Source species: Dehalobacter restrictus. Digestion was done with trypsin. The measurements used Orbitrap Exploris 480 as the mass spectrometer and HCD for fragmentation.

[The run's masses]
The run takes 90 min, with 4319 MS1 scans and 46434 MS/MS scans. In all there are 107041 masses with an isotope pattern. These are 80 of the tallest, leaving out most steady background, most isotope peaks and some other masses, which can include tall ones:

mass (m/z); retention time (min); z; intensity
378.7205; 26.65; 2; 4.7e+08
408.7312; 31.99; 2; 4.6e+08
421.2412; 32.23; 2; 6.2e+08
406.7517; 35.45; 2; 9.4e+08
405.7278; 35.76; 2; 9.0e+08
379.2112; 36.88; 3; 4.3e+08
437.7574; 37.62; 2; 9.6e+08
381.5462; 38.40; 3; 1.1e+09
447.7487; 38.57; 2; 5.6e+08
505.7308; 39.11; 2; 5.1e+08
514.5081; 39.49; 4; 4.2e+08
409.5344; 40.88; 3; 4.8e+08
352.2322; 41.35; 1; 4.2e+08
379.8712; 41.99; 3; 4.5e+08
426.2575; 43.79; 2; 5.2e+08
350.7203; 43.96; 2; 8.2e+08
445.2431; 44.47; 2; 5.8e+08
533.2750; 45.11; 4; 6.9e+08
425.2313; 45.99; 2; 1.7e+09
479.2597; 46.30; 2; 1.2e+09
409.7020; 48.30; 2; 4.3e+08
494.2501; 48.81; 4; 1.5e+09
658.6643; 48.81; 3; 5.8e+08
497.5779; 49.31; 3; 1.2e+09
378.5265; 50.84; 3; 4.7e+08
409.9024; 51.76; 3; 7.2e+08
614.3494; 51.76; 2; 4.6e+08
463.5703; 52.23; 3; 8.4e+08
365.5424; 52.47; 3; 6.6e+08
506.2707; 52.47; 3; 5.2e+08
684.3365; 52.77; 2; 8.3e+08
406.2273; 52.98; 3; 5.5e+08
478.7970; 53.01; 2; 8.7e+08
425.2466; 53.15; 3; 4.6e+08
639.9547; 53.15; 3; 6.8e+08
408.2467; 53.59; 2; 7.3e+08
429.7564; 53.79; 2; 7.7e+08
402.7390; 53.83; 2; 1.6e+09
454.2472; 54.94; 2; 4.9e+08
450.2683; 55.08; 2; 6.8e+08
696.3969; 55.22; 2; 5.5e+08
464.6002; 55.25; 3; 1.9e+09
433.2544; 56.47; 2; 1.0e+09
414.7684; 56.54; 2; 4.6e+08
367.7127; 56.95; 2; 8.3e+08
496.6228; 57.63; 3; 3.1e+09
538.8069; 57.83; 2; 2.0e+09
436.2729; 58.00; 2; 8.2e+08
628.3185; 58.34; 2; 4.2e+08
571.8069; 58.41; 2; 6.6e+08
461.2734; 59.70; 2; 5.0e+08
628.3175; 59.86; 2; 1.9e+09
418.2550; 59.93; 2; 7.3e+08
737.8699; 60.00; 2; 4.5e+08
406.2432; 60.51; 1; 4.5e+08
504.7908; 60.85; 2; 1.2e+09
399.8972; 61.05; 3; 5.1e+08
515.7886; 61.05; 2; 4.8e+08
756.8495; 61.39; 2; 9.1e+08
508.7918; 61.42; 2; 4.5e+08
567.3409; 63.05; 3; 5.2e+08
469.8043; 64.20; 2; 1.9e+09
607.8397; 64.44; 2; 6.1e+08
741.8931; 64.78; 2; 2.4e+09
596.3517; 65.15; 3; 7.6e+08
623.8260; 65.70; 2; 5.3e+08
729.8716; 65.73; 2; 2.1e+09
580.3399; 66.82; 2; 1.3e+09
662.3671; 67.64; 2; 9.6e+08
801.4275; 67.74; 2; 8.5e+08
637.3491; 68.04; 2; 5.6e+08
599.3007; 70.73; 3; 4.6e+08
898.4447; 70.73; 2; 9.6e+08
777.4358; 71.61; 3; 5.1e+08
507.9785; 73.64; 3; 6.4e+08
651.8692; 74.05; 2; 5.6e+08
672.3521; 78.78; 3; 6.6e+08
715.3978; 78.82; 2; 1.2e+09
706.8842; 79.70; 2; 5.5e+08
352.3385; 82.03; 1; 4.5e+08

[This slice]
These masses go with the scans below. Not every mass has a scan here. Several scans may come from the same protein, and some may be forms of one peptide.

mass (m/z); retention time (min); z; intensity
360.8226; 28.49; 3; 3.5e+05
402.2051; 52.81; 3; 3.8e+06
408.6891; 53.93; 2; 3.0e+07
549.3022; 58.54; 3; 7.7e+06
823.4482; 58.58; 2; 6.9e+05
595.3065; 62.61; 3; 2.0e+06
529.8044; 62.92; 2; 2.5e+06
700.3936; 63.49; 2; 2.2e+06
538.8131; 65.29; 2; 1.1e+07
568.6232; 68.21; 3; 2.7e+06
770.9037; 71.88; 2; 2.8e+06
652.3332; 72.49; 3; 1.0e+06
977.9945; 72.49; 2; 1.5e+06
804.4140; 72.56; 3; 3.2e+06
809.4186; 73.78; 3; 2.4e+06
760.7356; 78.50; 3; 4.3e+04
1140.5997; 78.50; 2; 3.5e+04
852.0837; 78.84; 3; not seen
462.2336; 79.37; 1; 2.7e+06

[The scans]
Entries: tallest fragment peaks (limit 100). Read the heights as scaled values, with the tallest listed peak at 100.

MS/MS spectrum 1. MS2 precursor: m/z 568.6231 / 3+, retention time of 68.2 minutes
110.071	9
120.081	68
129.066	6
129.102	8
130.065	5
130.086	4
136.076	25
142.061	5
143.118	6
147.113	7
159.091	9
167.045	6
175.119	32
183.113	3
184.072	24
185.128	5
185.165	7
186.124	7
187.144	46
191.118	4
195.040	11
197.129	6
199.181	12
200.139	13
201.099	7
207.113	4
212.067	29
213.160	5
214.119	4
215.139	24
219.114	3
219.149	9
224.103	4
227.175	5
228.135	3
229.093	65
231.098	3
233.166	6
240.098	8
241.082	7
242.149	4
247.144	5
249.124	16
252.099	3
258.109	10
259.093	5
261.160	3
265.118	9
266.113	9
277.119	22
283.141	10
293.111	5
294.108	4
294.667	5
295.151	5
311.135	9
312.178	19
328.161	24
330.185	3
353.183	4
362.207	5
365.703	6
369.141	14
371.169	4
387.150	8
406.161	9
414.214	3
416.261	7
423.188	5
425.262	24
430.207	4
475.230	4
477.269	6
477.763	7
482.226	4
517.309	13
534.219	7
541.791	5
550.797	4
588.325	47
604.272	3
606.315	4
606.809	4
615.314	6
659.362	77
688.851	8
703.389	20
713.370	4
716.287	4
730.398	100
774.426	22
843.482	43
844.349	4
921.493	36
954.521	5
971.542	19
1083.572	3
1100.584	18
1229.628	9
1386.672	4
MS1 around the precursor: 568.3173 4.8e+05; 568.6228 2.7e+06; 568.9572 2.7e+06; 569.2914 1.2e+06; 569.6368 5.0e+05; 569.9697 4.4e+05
Fragment matches: 175.119 is y1 +R; 312.178 is y2 +H; 425.262 is y3 +L; 588.325 is y4 +Y; 294.667 is y4(2+); 659.362 is y5 +A; 330.185 is y5(2+); 730.398 is y6 +A; 365.703 is y6(2+); 843.482 is y7 +L; 971.542 is y8 +Q; 1100.584 is y9 +E; 550.797 is y9(2+); 1229.628 is y10 +E; 615.314 is y10(2+); 688.851 is y11(2+) +F; 229.093 is b2 +NN; 328.161 is b3 +V; 475.230 is b4 +F; 604.272 is b5 +E; 295.151 is y2-17; 713.370 is y6-17; 954.521 is y8-17; 477.763 is y8-17(2+); 541.791 is y9-18(2+); 606.315 is y10-18(2+); 606.809 is y10-17(2+); 212.067 is b2-17; 311.135 is b3-17; 716.287 is b6-17; 844.349 is b7-17; 201.099 is a2; 185.128 is internal LA; 186.124 is internal NV-28; 214.119 is internal NV; 219.149 is internal VF-28; 231.098 is internal EE-28; 240.098 is internal EQ-18; 241.082 is internal EE-18; 242.149 is internal QL; 247.144 is internal VF; 249.124 is internal FE-28; 258.109 is internal EQ; 259.093 is internal EE; 277.119 is internal FE; 369.141 is internal EEQ-18; 387.150 is internal EEQ; 406.161 is internal FEE; 414.214 is internal YLH; 534.219 is internal FEEQ; 110.071 is imm. H; 120.081 is imm. F; 136.076 is imm. Y
ID: NNVFEEQLAAYLHR
Probability correct: 0.99
Other contenders: none

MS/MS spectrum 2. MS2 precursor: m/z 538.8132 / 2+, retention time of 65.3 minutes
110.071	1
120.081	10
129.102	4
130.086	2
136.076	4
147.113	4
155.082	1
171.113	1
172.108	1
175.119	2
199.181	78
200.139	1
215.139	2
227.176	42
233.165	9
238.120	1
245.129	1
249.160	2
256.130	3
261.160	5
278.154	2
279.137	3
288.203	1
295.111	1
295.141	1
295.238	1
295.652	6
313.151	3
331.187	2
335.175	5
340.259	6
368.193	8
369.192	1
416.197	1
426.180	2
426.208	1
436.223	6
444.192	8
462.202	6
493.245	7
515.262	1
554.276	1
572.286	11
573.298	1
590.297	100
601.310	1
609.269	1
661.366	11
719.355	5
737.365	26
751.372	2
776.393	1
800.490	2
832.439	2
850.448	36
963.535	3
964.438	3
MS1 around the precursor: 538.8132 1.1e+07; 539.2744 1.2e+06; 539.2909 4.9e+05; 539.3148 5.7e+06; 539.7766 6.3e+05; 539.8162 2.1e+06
Fragment matches: 147.113 is y1 +K; 278.154 is y2 +M; 335.175 is y3 +G; 436.223 is y4 +T; 493.245 is y5 +G; 590.297 is y6 +P; 295.652 is y6(2+); 737.365 is y7 +F; 850.448 is y8 +L; 963.535 is y9 +I; 227.176 is b2 +LI; 340.259 is b3 +L; 129.102 is y1-18; 130.086 is y1-17; 238.120 is y5-18(2+); 572.286 is y6-18; 719.355 is y7-18; 832.439 is y8-18; 199.181 is a2; 155.082 is internal PG; 233.165 is internal LF-28; 245.129 is internal FP; 256.130 is internal PGT; 261.160 is internal LF; 313.151 is internal PGTG; 444.192 is internal PGTGM; 120.081 is imm. F
ID: LILFPGTGMK
Probability correct: 0.99
Other contenders: none

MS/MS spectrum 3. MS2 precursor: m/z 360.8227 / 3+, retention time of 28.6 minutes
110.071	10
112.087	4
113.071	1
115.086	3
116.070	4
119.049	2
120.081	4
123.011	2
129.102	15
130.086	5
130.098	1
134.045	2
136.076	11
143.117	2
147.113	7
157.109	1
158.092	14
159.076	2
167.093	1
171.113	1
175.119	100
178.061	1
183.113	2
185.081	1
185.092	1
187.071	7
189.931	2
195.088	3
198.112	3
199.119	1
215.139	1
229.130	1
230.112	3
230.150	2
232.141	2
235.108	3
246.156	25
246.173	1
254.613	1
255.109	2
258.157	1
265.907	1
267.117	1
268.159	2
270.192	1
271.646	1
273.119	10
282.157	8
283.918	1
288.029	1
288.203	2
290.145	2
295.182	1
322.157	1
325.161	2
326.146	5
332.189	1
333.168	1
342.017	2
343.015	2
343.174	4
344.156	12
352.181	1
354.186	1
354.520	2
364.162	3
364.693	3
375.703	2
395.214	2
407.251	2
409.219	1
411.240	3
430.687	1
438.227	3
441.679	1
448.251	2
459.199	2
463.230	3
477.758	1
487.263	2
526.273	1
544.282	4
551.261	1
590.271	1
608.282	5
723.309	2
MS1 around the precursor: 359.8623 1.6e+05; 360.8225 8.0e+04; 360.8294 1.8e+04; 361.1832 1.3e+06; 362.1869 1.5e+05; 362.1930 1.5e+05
Fragment matches: 175.119 is y1 +R; 448.251 is y4 +SSV; 608.282 is y5 +C(+57.02); 723.309 is y6 +D; 430.687 is y7(2+) +H; 459.199 is y8(2+) +G; 157.109 is y1-18; 158.092 is y1-17; 590.271 is y5-18; 167.093 is internal GH-28; 195.088 is internal GH; 110.071 is imm. H; 112.087 is imm. R-17; 136.076 is imm. Y
ID: YGHDC(+57.02)SSVR
Probability correct: 0.95
Other contenders: none

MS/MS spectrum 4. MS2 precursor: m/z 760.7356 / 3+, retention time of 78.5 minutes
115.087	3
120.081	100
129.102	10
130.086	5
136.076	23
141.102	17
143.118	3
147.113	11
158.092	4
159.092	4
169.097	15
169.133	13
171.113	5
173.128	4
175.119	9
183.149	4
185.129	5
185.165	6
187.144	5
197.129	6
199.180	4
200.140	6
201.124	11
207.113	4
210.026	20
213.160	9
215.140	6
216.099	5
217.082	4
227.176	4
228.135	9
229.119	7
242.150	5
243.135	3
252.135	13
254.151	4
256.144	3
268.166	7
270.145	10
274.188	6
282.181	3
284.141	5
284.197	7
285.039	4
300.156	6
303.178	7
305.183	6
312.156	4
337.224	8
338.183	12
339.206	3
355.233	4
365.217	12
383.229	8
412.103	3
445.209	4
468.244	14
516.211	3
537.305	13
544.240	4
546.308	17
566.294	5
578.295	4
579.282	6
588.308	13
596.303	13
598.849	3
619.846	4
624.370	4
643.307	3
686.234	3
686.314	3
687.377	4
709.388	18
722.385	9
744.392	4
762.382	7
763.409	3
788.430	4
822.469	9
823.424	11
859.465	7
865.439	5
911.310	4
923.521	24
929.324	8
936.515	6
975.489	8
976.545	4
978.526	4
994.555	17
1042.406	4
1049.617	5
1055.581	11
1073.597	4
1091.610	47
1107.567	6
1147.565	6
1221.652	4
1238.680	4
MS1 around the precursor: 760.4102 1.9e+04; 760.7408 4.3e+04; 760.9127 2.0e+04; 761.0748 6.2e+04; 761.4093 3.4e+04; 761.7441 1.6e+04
Fragment matches: 175.119 is y1 +R; 338.183 is y2 +Y; 566.294 is y4 +LD; 722.385 is y6 +GV; 823.424 is y7 +T; 936.515 is y8 +L; 201.124 is b2 +LS; 158.092 is y1-17; 270.145 is b3-18; 383.229 is b4-18; 763.409 is b7-18; 173.128 is a2; 136.076 is imm. Y; 159.092 is imm. W
ID: LSSLPWPVDYSVLTGVLDYR
Probability correct: 0.90
Other contenders: none

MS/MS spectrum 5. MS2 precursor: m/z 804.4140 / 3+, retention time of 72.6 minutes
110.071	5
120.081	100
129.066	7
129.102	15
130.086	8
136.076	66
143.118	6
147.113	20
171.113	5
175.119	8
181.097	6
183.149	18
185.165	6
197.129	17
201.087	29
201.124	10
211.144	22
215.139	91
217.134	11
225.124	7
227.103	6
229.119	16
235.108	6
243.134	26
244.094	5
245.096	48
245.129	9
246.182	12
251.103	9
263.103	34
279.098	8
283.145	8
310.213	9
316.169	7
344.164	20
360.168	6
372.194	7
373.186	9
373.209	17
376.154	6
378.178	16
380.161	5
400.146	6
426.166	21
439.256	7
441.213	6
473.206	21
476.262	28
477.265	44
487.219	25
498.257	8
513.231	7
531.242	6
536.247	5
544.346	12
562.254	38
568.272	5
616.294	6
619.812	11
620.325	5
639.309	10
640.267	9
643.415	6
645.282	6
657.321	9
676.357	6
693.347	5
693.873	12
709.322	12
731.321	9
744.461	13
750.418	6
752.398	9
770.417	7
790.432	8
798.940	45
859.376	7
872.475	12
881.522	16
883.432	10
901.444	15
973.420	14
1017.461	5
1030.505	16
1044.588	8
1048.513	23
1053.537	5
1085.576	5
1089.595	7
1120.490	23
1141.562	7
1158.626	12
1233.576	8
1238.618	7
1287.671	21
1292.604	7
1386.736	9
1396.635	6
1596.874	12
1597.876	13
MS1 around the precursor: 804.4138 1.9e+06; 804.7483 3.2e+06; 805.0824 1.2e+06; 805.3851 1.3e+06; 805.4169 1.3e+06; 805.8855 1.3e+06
Fragment matches: 147.113 is y1 +K; 246.182 is y2 +V; 544.346 is y5 +GQI; 643.415 is y6 +V; 744.461 is y7 +T; 881.522 is y8 +H; 1044.588 is y9 +Y; 1158.626 is y10 +N; 1287.671 is y11 +E; 1386.736 is y12 +V; 693.873 is y12(2+); 750.418 is y13(2+) +L; 1596.874 is y14 +P; 798.940 is y14(2+); 872.475 is y15(2+) +F; 243.134 is b2 +EI; 129.102 is y1-18; 130.086 is y1-17; 790.432 is y14-17(2+); 225.124 is b2-18; 372.194 is b3-18; 487.219 is b4-18; 215.139 is a2; 310.213 is internal PLV; 426.166 is internal FDY; 439.256 is internal PLVE; 110.071 is imm. H; 120.081 is imm. F; 136.076 is imm. Y; 1597.876 is y14+i
ID: EIFDYFPLVENYHTVGQIVK
Probability correct: 0.99
Other contenders: none

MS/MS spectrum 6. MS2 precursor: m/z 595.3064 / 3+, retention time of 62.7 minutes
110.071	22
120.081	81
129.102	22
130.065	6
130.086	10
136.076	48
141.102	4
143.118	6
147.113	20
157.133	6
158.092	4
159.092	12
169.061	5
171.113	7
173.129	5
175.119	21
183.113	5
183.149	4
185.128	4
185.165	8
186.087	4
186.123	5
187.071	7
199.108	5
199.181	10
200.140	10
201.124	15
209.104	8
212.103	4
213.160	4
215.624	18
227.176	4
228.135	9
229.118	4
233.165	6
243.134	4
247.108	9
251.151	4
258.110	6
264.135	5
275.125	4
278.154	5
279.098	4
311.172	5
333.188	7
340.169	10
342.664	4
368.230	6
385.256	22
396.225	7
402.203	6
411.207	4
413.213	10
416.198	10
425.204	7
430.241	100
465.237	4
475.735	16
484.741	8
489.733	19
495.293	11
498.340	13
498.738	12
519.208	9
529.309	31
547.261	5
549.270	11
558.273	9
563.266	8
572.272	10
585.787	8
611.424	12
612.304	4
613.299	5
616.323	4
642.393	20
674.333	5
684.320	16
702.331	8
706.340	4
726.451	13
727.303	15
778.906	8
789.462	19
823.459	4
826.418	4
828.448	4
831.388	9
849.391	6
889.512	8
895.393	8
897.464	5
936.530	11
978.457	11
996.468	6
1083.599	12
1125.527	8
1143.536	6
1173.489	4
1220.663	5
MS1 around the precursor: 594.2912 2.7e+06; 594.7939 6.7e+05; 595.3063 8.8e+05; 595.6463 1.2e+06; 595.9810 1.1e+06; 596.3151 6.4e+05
Fragment matches: 175.119 is y1 +R; 385.256 is y3 +PL; 498.340 is y4 +I; 611.424 is y5 +L; 726.451 is y6 +D; 889.512 is y7 +Y; 529.309 is y9(2+) +PA; 209.104 is b2 +AH; 727.303 is b6; 895.393 is b8 +PA; 1173.489 is b10 +YD; 158.092 is y1-17; 368.230 is y3-17; 519.208 is internal PYEE; 110.071 is imm. H; 136.076 is imm. Y
ID: AHPYEEPAYDLIPLR
Probability correct: 0.99
Other contenders: none

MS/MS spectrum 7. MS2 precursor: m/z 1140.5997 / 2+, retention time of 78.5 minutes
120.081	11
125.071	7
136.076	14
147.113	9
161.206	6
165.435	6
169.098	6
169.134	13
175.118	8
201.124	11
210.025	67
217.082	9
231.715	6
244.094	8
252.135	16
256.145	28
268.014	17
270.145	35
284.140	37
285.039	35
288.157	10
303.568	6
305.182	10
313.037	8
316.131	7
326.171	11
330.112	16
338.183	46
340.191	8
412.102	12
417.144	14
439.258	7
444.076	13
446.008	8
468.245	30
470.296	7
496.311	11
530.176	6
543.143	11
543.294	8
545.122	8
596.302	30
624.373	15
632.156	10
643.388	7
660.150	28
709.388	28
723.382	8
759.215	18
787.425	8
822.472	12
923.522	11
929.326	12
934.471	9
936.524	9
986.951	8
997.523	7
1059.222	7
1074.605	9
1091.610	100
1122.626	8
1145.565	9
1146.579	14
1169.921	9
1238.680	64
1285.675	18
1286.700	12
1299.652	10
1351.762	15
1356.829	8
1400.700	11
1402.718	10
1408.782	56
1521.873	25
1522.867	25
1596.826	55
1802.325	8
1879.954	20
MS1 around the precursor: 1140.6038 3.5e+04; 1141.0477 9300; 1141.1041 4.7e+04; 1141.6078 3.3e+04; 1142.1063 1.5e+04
Same neutral mass as scan 4, in a different charge state and at about the same time. Recurring here: that scan's b2, y1, y2 and y8.
Fragment matches: 175.118 is y1 +R; 338.183 is y2 +Y; 936.524 is y8; 1122.626 is y10 +SV; 1285.675 is y11 +Y; 1400.700 is y12 +D; 1596.826 is y14 +PV; 1879.954 is y16 +PW; 201.124 is b2 +LS; 288.157 is b3 +S; 270.145 is b3-18; 136.076 is imm. Y
ID: LSSLPWPVDYSVLTGVLDYR
Probability correct: 0.99
Other contenders: none

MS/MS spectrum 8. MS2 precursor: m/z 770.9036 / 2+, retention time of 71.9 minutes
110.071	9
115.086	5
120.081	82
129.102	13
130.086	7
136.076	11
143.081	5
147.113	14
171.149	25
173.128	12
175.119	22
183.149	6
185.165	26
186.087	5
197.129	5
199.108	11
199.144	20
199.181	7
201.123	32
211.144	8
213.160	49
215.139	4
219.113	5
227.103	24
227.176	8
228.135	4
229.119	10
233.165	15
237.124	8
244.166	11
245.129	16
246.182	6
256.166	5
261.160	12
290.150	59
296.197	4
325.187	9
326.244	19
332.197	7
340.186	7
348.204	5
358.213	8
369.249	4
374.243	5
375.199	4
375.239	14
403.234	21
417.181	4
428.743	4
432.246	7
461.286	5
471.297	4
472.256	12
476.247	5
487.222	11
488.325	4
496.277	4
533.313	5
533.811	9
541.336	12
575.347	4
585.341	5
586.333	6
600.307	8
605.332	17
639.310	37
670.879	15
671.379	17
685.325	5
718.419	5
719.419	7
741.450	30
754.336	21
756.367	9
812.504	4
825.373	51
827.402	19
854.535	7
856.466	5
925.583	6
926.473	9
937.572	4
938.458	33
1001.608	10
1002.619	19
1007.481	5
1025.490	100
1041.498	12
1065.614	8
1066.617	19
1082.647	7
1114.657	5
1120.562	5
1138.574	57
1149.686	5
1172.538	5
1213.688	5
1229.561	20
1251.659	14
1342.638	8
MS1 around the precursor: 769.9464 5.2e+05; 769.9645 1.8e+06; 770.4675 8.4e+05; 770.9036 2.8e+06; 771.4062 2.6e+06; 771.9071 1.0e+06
Fragment matches: 175.119 is y1 +R; 375.199 is y3 +AE; 476.247 is y4 +T; 639.310 is y5 +Y; 754.336 is y6 +D; 825.373 is y7 +A; 938.458 is y8 +L; 1025.490 is y9 +S; 1138.574 is y10 +L; 1251.659 is y11 +L; 143.081 is b2 +AA; 290.150 is b3 +F; 403.234 is b4 +L; 1007.481 is y9-18; 1120.562 is y10-18; 585.341 is b6-18; 115.086 is a2; 375.239 is a4; 332.197 is internal AFL; 374.243 is internal FLL; 120.081 is imm. F; 136.076 is imm. Y
ID: AAFLLSLADYTAER
Probability correct: 0.99
Other contenders: none

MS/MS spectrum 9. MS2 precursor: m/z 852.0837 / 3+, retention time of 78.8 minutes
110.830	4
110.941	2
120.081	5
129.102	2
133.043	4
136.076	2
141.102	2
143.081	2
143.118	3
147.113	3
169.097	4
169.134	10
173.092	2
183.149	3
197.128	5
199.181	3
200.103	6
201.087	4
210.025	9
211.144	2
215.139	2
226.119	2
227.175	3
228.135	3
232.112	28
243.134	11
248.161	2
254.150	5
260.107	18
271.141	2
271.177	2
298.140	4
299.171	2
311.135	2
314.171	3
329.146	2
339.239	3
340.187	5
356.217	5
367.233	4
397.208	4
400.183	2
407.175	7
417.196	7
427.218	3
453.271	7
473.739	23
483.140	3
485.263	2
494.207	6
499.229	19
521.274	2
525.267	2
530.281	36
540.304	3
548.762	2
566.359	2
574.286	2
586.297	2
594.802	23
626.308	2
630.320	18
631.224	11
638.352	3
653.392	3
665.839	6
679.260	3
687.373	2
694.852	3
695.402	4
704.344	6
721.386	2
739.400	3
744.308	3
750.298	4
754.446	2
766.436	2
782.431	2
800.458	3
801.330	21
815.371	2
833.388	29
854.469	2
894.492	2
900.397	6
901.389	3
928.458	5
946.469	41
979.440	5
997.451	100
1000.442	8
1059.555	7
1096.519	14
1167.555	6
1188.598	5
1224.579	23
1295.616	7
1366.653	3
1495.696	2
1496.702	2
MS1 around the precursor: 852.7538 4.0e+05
Fragment matches: nothing assigned
ID: unknown

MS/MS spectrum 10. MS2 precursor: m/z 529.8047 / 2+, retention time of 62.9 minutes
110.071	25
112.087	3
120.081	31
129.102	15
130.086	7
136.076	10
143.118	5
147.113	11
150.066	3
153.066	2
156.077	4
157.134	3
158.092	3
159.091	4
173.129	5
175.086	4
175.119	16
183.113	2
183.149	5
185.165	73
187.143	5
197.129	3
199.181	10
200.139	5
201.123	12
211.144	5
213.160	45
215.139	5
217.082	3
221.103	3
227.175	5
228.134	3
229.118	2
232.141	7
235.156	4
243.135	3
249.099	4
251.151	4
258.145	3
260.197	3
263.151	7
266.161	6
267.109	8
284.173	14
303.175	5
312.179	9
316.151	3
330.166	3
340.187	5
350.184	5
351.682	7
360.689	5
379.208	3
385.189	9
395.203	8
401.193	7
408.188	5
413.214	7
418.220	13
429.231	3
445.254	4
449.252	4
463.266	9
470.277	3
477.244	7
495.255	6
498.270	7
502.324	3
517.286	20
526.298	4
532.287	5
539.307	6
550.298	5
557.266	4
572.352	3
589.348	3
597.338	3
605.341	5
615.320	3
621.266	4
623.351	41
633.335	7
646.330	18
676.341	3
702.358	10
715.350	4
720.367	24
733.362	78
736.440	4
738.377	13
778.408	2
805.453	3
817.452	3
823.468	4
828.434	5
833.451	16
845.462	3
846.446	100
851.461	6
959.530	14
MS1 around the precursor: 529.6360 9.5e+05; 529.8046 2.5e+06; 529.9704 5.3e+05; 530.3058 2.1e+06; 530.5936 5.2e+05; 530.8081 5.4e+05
Fragment matches: 175.119 is y1 +R; 232.141 is y2 +G; 418.220 is y3 +W; 517.286 is y4 +V; 646.330 is y5 +E; 733.362 is y6 +S; 846.446 is y7 +L; 959.530 is y8 +L; 213.160 is b2 +VL; 158.092 is y1-17; 401.193 is y3-17; 715.350 is y6-18; 828.434 is y7-18; 185.165 is a2; 173.129 is internal LS-28; 183.113 is internal LS-18; 199.181 is internal LL-28; 201.123 is internal LS; 217.082 is internal SE; 227.175 is internal LL; 229.118 is internal EV; 316.151 is internal SEV; 330.166 is internal LSE; 429.231 is internal LSEV; 112.087 is imm. R-17; 159.091 is imm. W
ID: VLLSEVWGR
Probability correct: 0.99
Other contenders: none

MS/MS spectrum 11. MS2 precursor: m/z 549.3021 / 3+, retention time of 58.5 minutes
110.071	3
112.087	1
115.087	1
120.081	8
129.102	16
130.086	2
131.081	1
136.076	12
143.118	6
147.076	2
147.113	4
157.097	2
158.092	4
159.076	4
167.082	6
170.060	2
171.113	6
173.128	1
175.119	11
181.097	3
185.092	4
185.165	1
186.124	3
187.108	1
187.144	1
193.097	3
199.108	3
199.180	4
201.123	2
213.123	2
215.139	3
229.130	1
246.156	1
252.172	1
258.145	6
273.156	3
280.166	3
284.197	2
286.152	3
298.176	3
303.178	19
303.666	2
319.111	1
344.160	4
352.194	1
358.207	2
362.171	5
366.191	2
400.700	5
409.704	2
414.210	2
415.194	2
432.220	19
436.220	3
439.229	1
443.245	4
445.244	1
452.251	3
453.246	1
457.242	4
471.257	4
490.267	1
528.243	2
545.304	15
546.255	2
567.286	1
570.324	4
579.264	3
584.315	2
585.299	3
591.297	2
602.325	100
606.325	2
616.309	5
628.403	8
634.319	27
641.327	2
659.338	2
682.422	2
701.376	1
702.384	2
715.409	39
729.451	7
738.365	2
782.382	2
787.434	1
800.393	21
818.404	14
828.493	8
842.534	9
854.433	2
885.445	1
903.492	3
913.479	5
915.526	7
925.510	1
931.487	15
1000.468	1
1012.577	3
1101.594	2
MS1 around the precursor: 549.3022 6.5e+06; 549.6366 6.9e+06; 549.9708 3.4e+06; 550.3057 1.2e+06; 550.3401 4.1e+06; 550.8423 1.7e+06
Fragment matches: 175.119 is y1 +R; 246.156 is y2 +A; 303.178 is y3 +G; 432.220 is y4 +E; 545.304 is y5 +L; 602.325 is y6 +G; 715.409 is y7 +L; 358.207 is y7(2+); 828.493 is y8 +L; 915.526 is y9 +S; 1012.577 is y10 +P; 273.156 is b3 +SGK; 471.257 is b5 +PT; 634.319 is b6 +Y; 366.191 is b7(2+) +P; 818.404 is b8 +S; 409.704 is b8(2+); 931.487 is b9 +L; 1101.594 is b11 +LG; 158.092 is y1-17; 229.130 is y2-17; 286.152 is y3-17; 414.210 is y4-18; 415.194 is y4-17; 584.315 is y6-18; 585.299 is y6-17; 352.194 is b4-18; 453.246 is b5-18; 616.309 is b6-18; 800.393 is b8-18; 400.700 is b8-18(2+); 913.479 is b9-18; 457.242 is b9-18(2+); 606.325 is a6; 903.492 is a9; 143.118 is internal LG-28; 157.097 is internal PS-28; 167.082 is internal PS-18; 171.113 is internal LG; 173.128 is internal SL-28; 181.097 is internal PT-18; 185.092 is internal PS; 186.124 is internal GK; 199.108 is internal PT; 201.123 is internal SL; 280.166 is internal PSL-18; 284.197 is internal LLG; 298.176 is internal PSL; 490.267 is internal KPTY; 546.255 is internal PTYPS; 659.338 is internal PTYPSL; 112.087 is imm. R-17; 136.076 is imm. Y
ID: SGKPTYPSLLGLEGAR
Probability correct: 0.99
Other contenders: none
Probable second peptide in the scan: VDFFVTEDK/2 at m/z 550.27, with 147.113 is y1; 362.171 is b3; 591.297 is y5; 738.365 is y6; 1000.468 is y8

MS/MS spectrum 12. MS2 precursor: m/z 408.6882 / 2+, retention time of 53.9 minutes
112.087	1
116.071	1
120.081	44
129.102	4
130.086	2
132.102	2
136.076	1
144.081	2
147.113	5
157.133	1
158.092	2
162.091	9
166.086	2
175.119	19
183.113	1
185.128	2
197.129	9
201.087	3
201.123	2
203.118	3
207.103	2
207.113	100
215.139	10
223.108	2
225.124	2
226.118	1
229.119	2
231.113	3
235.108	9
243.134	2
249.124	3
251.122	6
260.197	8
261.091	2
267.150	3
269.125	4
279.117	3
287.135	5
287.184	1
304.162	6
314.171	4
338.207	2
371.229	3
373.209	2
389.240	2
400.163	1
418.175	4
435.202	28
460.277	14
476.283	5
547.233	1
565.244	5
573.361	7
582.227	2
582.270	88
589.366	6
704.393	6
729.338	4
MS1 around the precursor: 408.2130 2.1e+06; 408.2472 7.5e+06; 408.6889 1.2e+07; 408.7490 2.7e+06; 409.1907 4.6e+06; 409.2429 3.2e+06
Fragment matches: nothing assigned
ID: unidentified

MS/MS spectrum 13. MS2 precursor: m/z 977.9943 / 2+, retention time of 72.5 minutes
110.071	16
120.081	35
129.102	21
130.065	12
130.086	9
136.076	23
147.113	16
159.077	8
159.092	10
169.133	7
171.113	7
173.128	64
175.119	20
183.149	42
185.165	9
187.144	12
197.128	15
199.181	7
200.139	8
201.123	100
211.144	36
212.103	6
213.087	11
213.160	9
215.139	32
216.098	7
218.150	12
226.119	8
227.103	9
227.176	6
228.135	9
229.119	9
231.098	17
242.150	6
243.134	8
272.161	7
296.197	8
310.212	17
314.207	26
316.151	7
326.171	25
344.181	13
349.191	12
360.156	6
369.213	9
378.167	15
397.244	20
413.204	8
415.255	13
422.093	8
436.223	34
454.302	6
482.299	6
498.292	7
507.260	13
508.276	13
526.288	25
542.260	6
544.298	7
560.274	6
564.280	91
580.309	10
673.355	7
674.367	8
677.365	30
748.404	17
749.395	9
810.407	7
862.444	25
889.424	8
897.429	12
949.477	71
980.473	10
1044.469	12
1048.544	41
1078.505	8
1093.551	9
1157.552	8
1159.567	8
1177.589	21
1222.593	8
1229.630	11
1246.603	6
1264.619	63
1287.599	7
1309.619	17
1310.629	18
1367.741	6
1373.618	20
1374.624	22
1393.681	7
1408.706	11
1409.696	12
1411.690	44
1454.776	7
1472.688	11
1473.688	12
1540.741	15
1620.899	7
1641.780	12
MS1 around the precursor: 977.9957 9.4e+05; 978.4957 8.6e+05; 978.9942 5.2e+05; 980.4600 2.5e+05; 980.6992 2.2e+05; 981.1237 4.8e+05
Fragment matches: 147.113 is y1 +K; 218.150 is y2 +A; 436.223 is y4 +AM(+15.99); 507.260 is y5 +A; 564.280 is y6 +G; 677.365 is y7 +I; 748.404 is y8 +A; 862.444 is y9 +N; 949.477 is y10 +S; 1048.544 is y11 +V; 1177.589 is y12 +E; 1264.619 is y13 +S; 1411.690 is y14 +F; 1540.741 is y15 +E; 1641.780 is y16 +T; 201.123 is b2 +TV; 314.207 is b3 +L; 415.255 is b4 +T; 544.298 is b5 +E; 1093.551 is b10; 129.102 is y1-18; 130.086 is y1-17; 200.139 is y2-18; 1246.603 is y13-18; 1393.681 is y14-18; 296.197 is b3-18; 397.244 is b4-18; 526.288 is b5-18; 673.355 is b6-18; 889.424 is b8-18; 173.128 is a2; 171.113 is internal IG; 185.165 is internal VL-28; 187.144 is internal LT-28; 197.128 is internal LT-18; 213.087 is internal TE-18; 213.160 is internal VL; 215.139 is internal LT; 229.119 is internal EV; 231.098 is internal TE; 242.150 is internal AIG; 316.151 is internal SEV; 326.171 is internal LTE-18; 344.181 is internal LTE; 360.156 is internal TEF-18; 378.167 is internal TEF; 120.081 is imm. F
ID: TVLTEFSEVSNAIGAAM(+15.99)AK
Probability correct: 0.99
Other contenders: none

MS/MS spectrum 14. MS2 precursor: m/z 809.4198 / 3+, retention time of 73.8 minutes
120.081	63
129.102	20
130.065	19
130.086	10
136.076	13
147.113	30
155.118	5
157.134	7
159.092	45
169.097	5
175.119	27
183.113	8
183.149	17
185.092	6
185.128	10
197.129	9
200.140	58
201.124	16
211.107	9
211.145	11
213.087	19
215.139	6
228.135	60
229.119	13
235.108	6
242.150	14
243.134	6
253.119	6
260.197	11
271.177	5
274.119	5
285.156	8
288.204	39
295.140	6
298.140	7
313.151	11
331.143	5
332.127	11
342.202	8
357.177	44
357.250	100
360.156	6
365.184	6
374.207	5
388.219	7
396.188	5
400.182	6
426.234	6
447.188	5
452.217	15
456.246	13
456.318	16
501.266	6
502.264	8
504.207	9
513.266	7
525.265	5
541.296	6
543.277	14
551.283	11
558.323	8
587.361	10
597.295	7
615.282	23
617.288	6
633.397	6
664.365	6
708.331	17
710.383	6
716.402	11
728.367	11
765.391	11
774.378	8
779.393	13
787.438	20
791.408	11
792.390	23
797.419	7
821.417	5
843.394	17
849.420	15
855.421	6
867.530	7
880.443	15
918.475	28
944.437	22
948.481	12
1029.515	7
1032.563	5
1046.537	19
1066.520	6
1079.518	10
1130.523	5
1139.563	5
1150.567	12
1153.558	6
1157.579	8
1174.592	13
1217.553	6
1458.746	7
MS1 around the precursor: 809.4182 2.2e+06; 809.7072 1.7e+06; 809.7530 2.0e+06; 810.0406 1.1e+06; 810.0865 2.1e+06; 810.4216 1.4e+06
Fragment matches: nothing assigned
ID: unknown

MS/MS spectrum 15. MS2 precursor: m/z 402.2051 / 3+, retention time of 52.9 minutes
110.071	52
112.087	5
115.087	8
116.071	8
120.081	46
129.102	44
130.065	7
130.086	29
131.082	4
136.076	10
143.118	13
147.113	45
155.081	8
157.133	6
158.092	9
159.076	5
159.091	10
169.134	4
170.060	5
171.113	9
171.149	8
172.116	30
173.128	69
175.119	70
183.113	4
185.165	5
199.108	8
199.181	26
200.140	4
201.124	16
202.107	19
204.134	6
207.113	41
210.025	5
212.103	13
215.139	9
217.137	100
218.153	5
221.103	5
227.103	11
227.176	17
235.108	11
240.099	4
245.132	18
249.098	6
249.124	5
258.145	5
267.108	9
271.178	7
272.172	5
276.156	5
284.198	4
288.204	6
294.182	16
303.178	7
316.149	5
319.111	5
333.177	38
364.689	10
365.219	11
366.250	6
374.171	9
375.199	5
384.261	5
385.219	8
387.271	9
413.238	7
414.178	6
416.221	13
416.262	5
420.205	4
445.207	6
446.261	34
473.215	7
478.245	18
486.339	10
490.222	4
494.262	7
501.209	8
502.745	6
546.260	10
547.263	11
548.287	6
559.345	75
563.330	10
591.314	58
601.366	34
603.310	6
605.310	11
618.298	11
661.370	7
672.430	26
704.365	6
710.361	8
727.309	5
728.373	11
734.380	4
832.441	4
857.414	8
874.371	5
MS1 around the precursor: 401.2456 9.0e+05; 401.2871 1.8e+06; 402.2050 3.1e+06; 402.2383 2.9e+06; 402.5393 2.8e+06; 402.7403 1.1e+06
Fragment matches: 147.113 is y1 +K; 218.153 is y2 +A; 365.219 is y3 +F; 183.113 is y3(2+); 494.262 is y4 +E; 591.314 is y5 +P; 728.373 is y6 +H; 364.689 is y6(2+); 857.414 is y7 +E; 502.745 is y8(2+) +F; 546.260 is y9(2+) +S; 201.124 is b2 +LS; 129.102 is y1-18; 130.086 is y1-17; 200.140 is y2-18; 710.361 is y6-18; 420.205 is y7-18(2+); 173.128 is a2; 374.171 is internal PEF; 414.178 is internal FEH; 445.207 is internal PEFA; 501.209 is internal SFEH; 110.071 is imm. H; 120.081 is imm. F
ID: LSFEHPEFAK
Probability correct: 0.99
Other contenders: none

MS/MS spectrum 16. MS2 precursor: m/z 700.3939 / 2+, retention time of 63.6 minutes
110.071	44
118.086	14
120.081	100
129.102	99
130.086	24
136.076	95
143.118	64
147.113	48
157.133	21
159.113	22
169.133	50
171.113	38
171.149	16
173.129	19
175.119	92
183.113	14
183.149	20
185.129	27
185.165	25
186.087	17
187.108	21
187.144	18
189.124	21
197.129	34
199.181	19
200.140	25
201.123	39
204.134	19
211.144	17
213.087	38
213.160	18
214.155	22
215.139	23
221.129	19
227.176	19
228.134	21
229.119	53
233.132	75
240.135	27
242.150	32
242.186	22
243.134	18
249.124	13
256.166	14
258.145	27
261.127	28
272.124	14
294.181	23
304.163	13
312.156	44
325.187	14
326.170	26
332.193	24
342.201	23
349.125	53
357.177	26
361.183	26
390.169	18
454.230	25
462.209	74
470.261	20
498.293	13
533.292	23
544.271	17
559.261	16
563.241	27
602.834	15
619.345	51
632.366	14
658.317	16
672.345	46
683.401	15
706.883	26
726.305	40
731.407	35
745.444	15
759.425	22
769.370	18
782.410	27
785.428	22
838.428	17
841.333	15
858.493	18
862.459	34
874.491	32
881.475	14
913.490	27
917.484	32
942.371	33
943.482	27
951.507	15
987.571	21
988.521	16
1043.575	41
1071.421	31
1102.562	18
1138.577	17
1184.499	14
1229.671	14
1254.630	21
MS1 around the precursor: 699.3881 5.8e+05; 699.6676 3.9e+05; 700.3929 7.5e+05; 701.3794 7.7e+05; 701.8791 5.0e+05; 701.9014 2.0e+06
Fragment matches: 147.113 is y1 +K; 759.425 is y6; 858.493 is y7 +V; 1043.575 is y9 +GQ; 1229.671 is y11 +SV; 171.113 is b2 +AV; 258.145 is b3 +S; 129.102 is y1-18; 130.086 is y1-17; 240.135 is b3-18; 143.118 is a2
ID: AVSVGQVEQLIEK
Probability correct: 0.90
Other contenders: none

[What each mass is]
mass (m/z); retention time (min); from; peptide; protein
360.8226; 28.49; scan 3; YGHDC(+57.02)SSVR; GTP cyclohydrolase 1 type 2 homolog (A0A857DHI7)
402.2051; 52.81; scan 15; LSFEHPEFAK; TetR family transcriptional regulator (A0A857DLA9)
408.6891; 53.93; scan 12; unlabelled; -
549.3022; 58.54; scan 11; SGKPTYPSLLGLEGAR; Farnesyl diphosphate synthase (A0A857DHL0)
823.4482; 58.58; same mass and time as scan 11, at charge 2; SGKPTYPSLLGLEGAR; Farnesyl diphosphate synthase (A0A857DHL0)
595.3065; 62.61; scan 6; AHPYEEPAYDLIPLR; GTP cyclohydrolase 1 type 2 homolog (A0A857DHI7)
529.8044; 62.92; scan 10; VLLSEVWGR; TetR family transcriptional regulator (A0A857DLA9)
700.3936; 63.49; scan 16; AVSVGQVEQLIEK; GTP cyclohydrolase 1 type 2 homolog (A0A857DHI7)
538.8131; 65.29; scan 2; LILFPGTGMK; Hydantoinase/oxoprolinase family protein (A0A857DIS1)
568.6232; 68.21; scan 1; NNVFEEQLAAYLHR; Hydantoinase/oxoprolinase family protein (A0A857DIS1)
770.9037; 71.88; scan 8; AAFLLSLADYTAER; Farnesyl diphosphate synthase (A0A857DHL0)
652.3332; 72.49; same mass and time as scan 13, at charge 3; TVLTEFSEVSNAIGAAM(+15.99)AK; Hydantoinase/oxoprolinase family protein (A0A857DIS1)
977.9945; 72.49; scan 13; TVLTEFSEVSNAIGAAM(+15.99)AK; Hydantoinase/oxoprolinase family protein (A0A857DIS1)
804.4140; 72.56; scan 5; EIFDYFPLVENYHTVGQIVK; Hydantoinase/oxoprolinase family protein (A0A857DIS1)
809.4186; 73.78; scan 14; unlabelled; -
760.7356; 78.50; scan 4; LSSLPWPVDYSVLTGVLDYR; Hydantoinase/oxoprolinase family protein (A0A857DIS1)
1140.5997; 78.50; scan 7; LSSLPWPVDYSVLTGVLDYR; Hydantoinase/oxoprolinase family protein (A0A857DIS1)
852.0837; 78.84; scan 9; unlabelled; -
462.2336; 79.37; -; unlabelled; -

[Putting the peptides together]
- Scans 1, 2, 4, 5, 7 and 13: 5 peptides of Hydantoinase/oxoprolinase family protein (GQ588_07640, A0A857DIS1). These scans cover residues 80-109, 147-160, 442-460 and 522-541 of its 556 residues.
- Scans 3, 6 and 16: 3 peptides of GTP cyclohydrolase 1 type 2 homolog (GQ588_03405, A0A857DHI7). These scans cover residues 2-14, 228-242 and 277-285 of its 383 residues.
- Scans 8 and 11: 2 peptides of Farnesyl diphosphate synthase (GQ588_06935, A0A857DHL0). These scans cover residues 237-252 and 273-286 of its 288 residues.
- Scans 10 and 15: 2 peptides of TetR family transcriptional regulator (GQ588_13560, A0A857DLA9). These scans cover residues 91-109 of its 193 residues.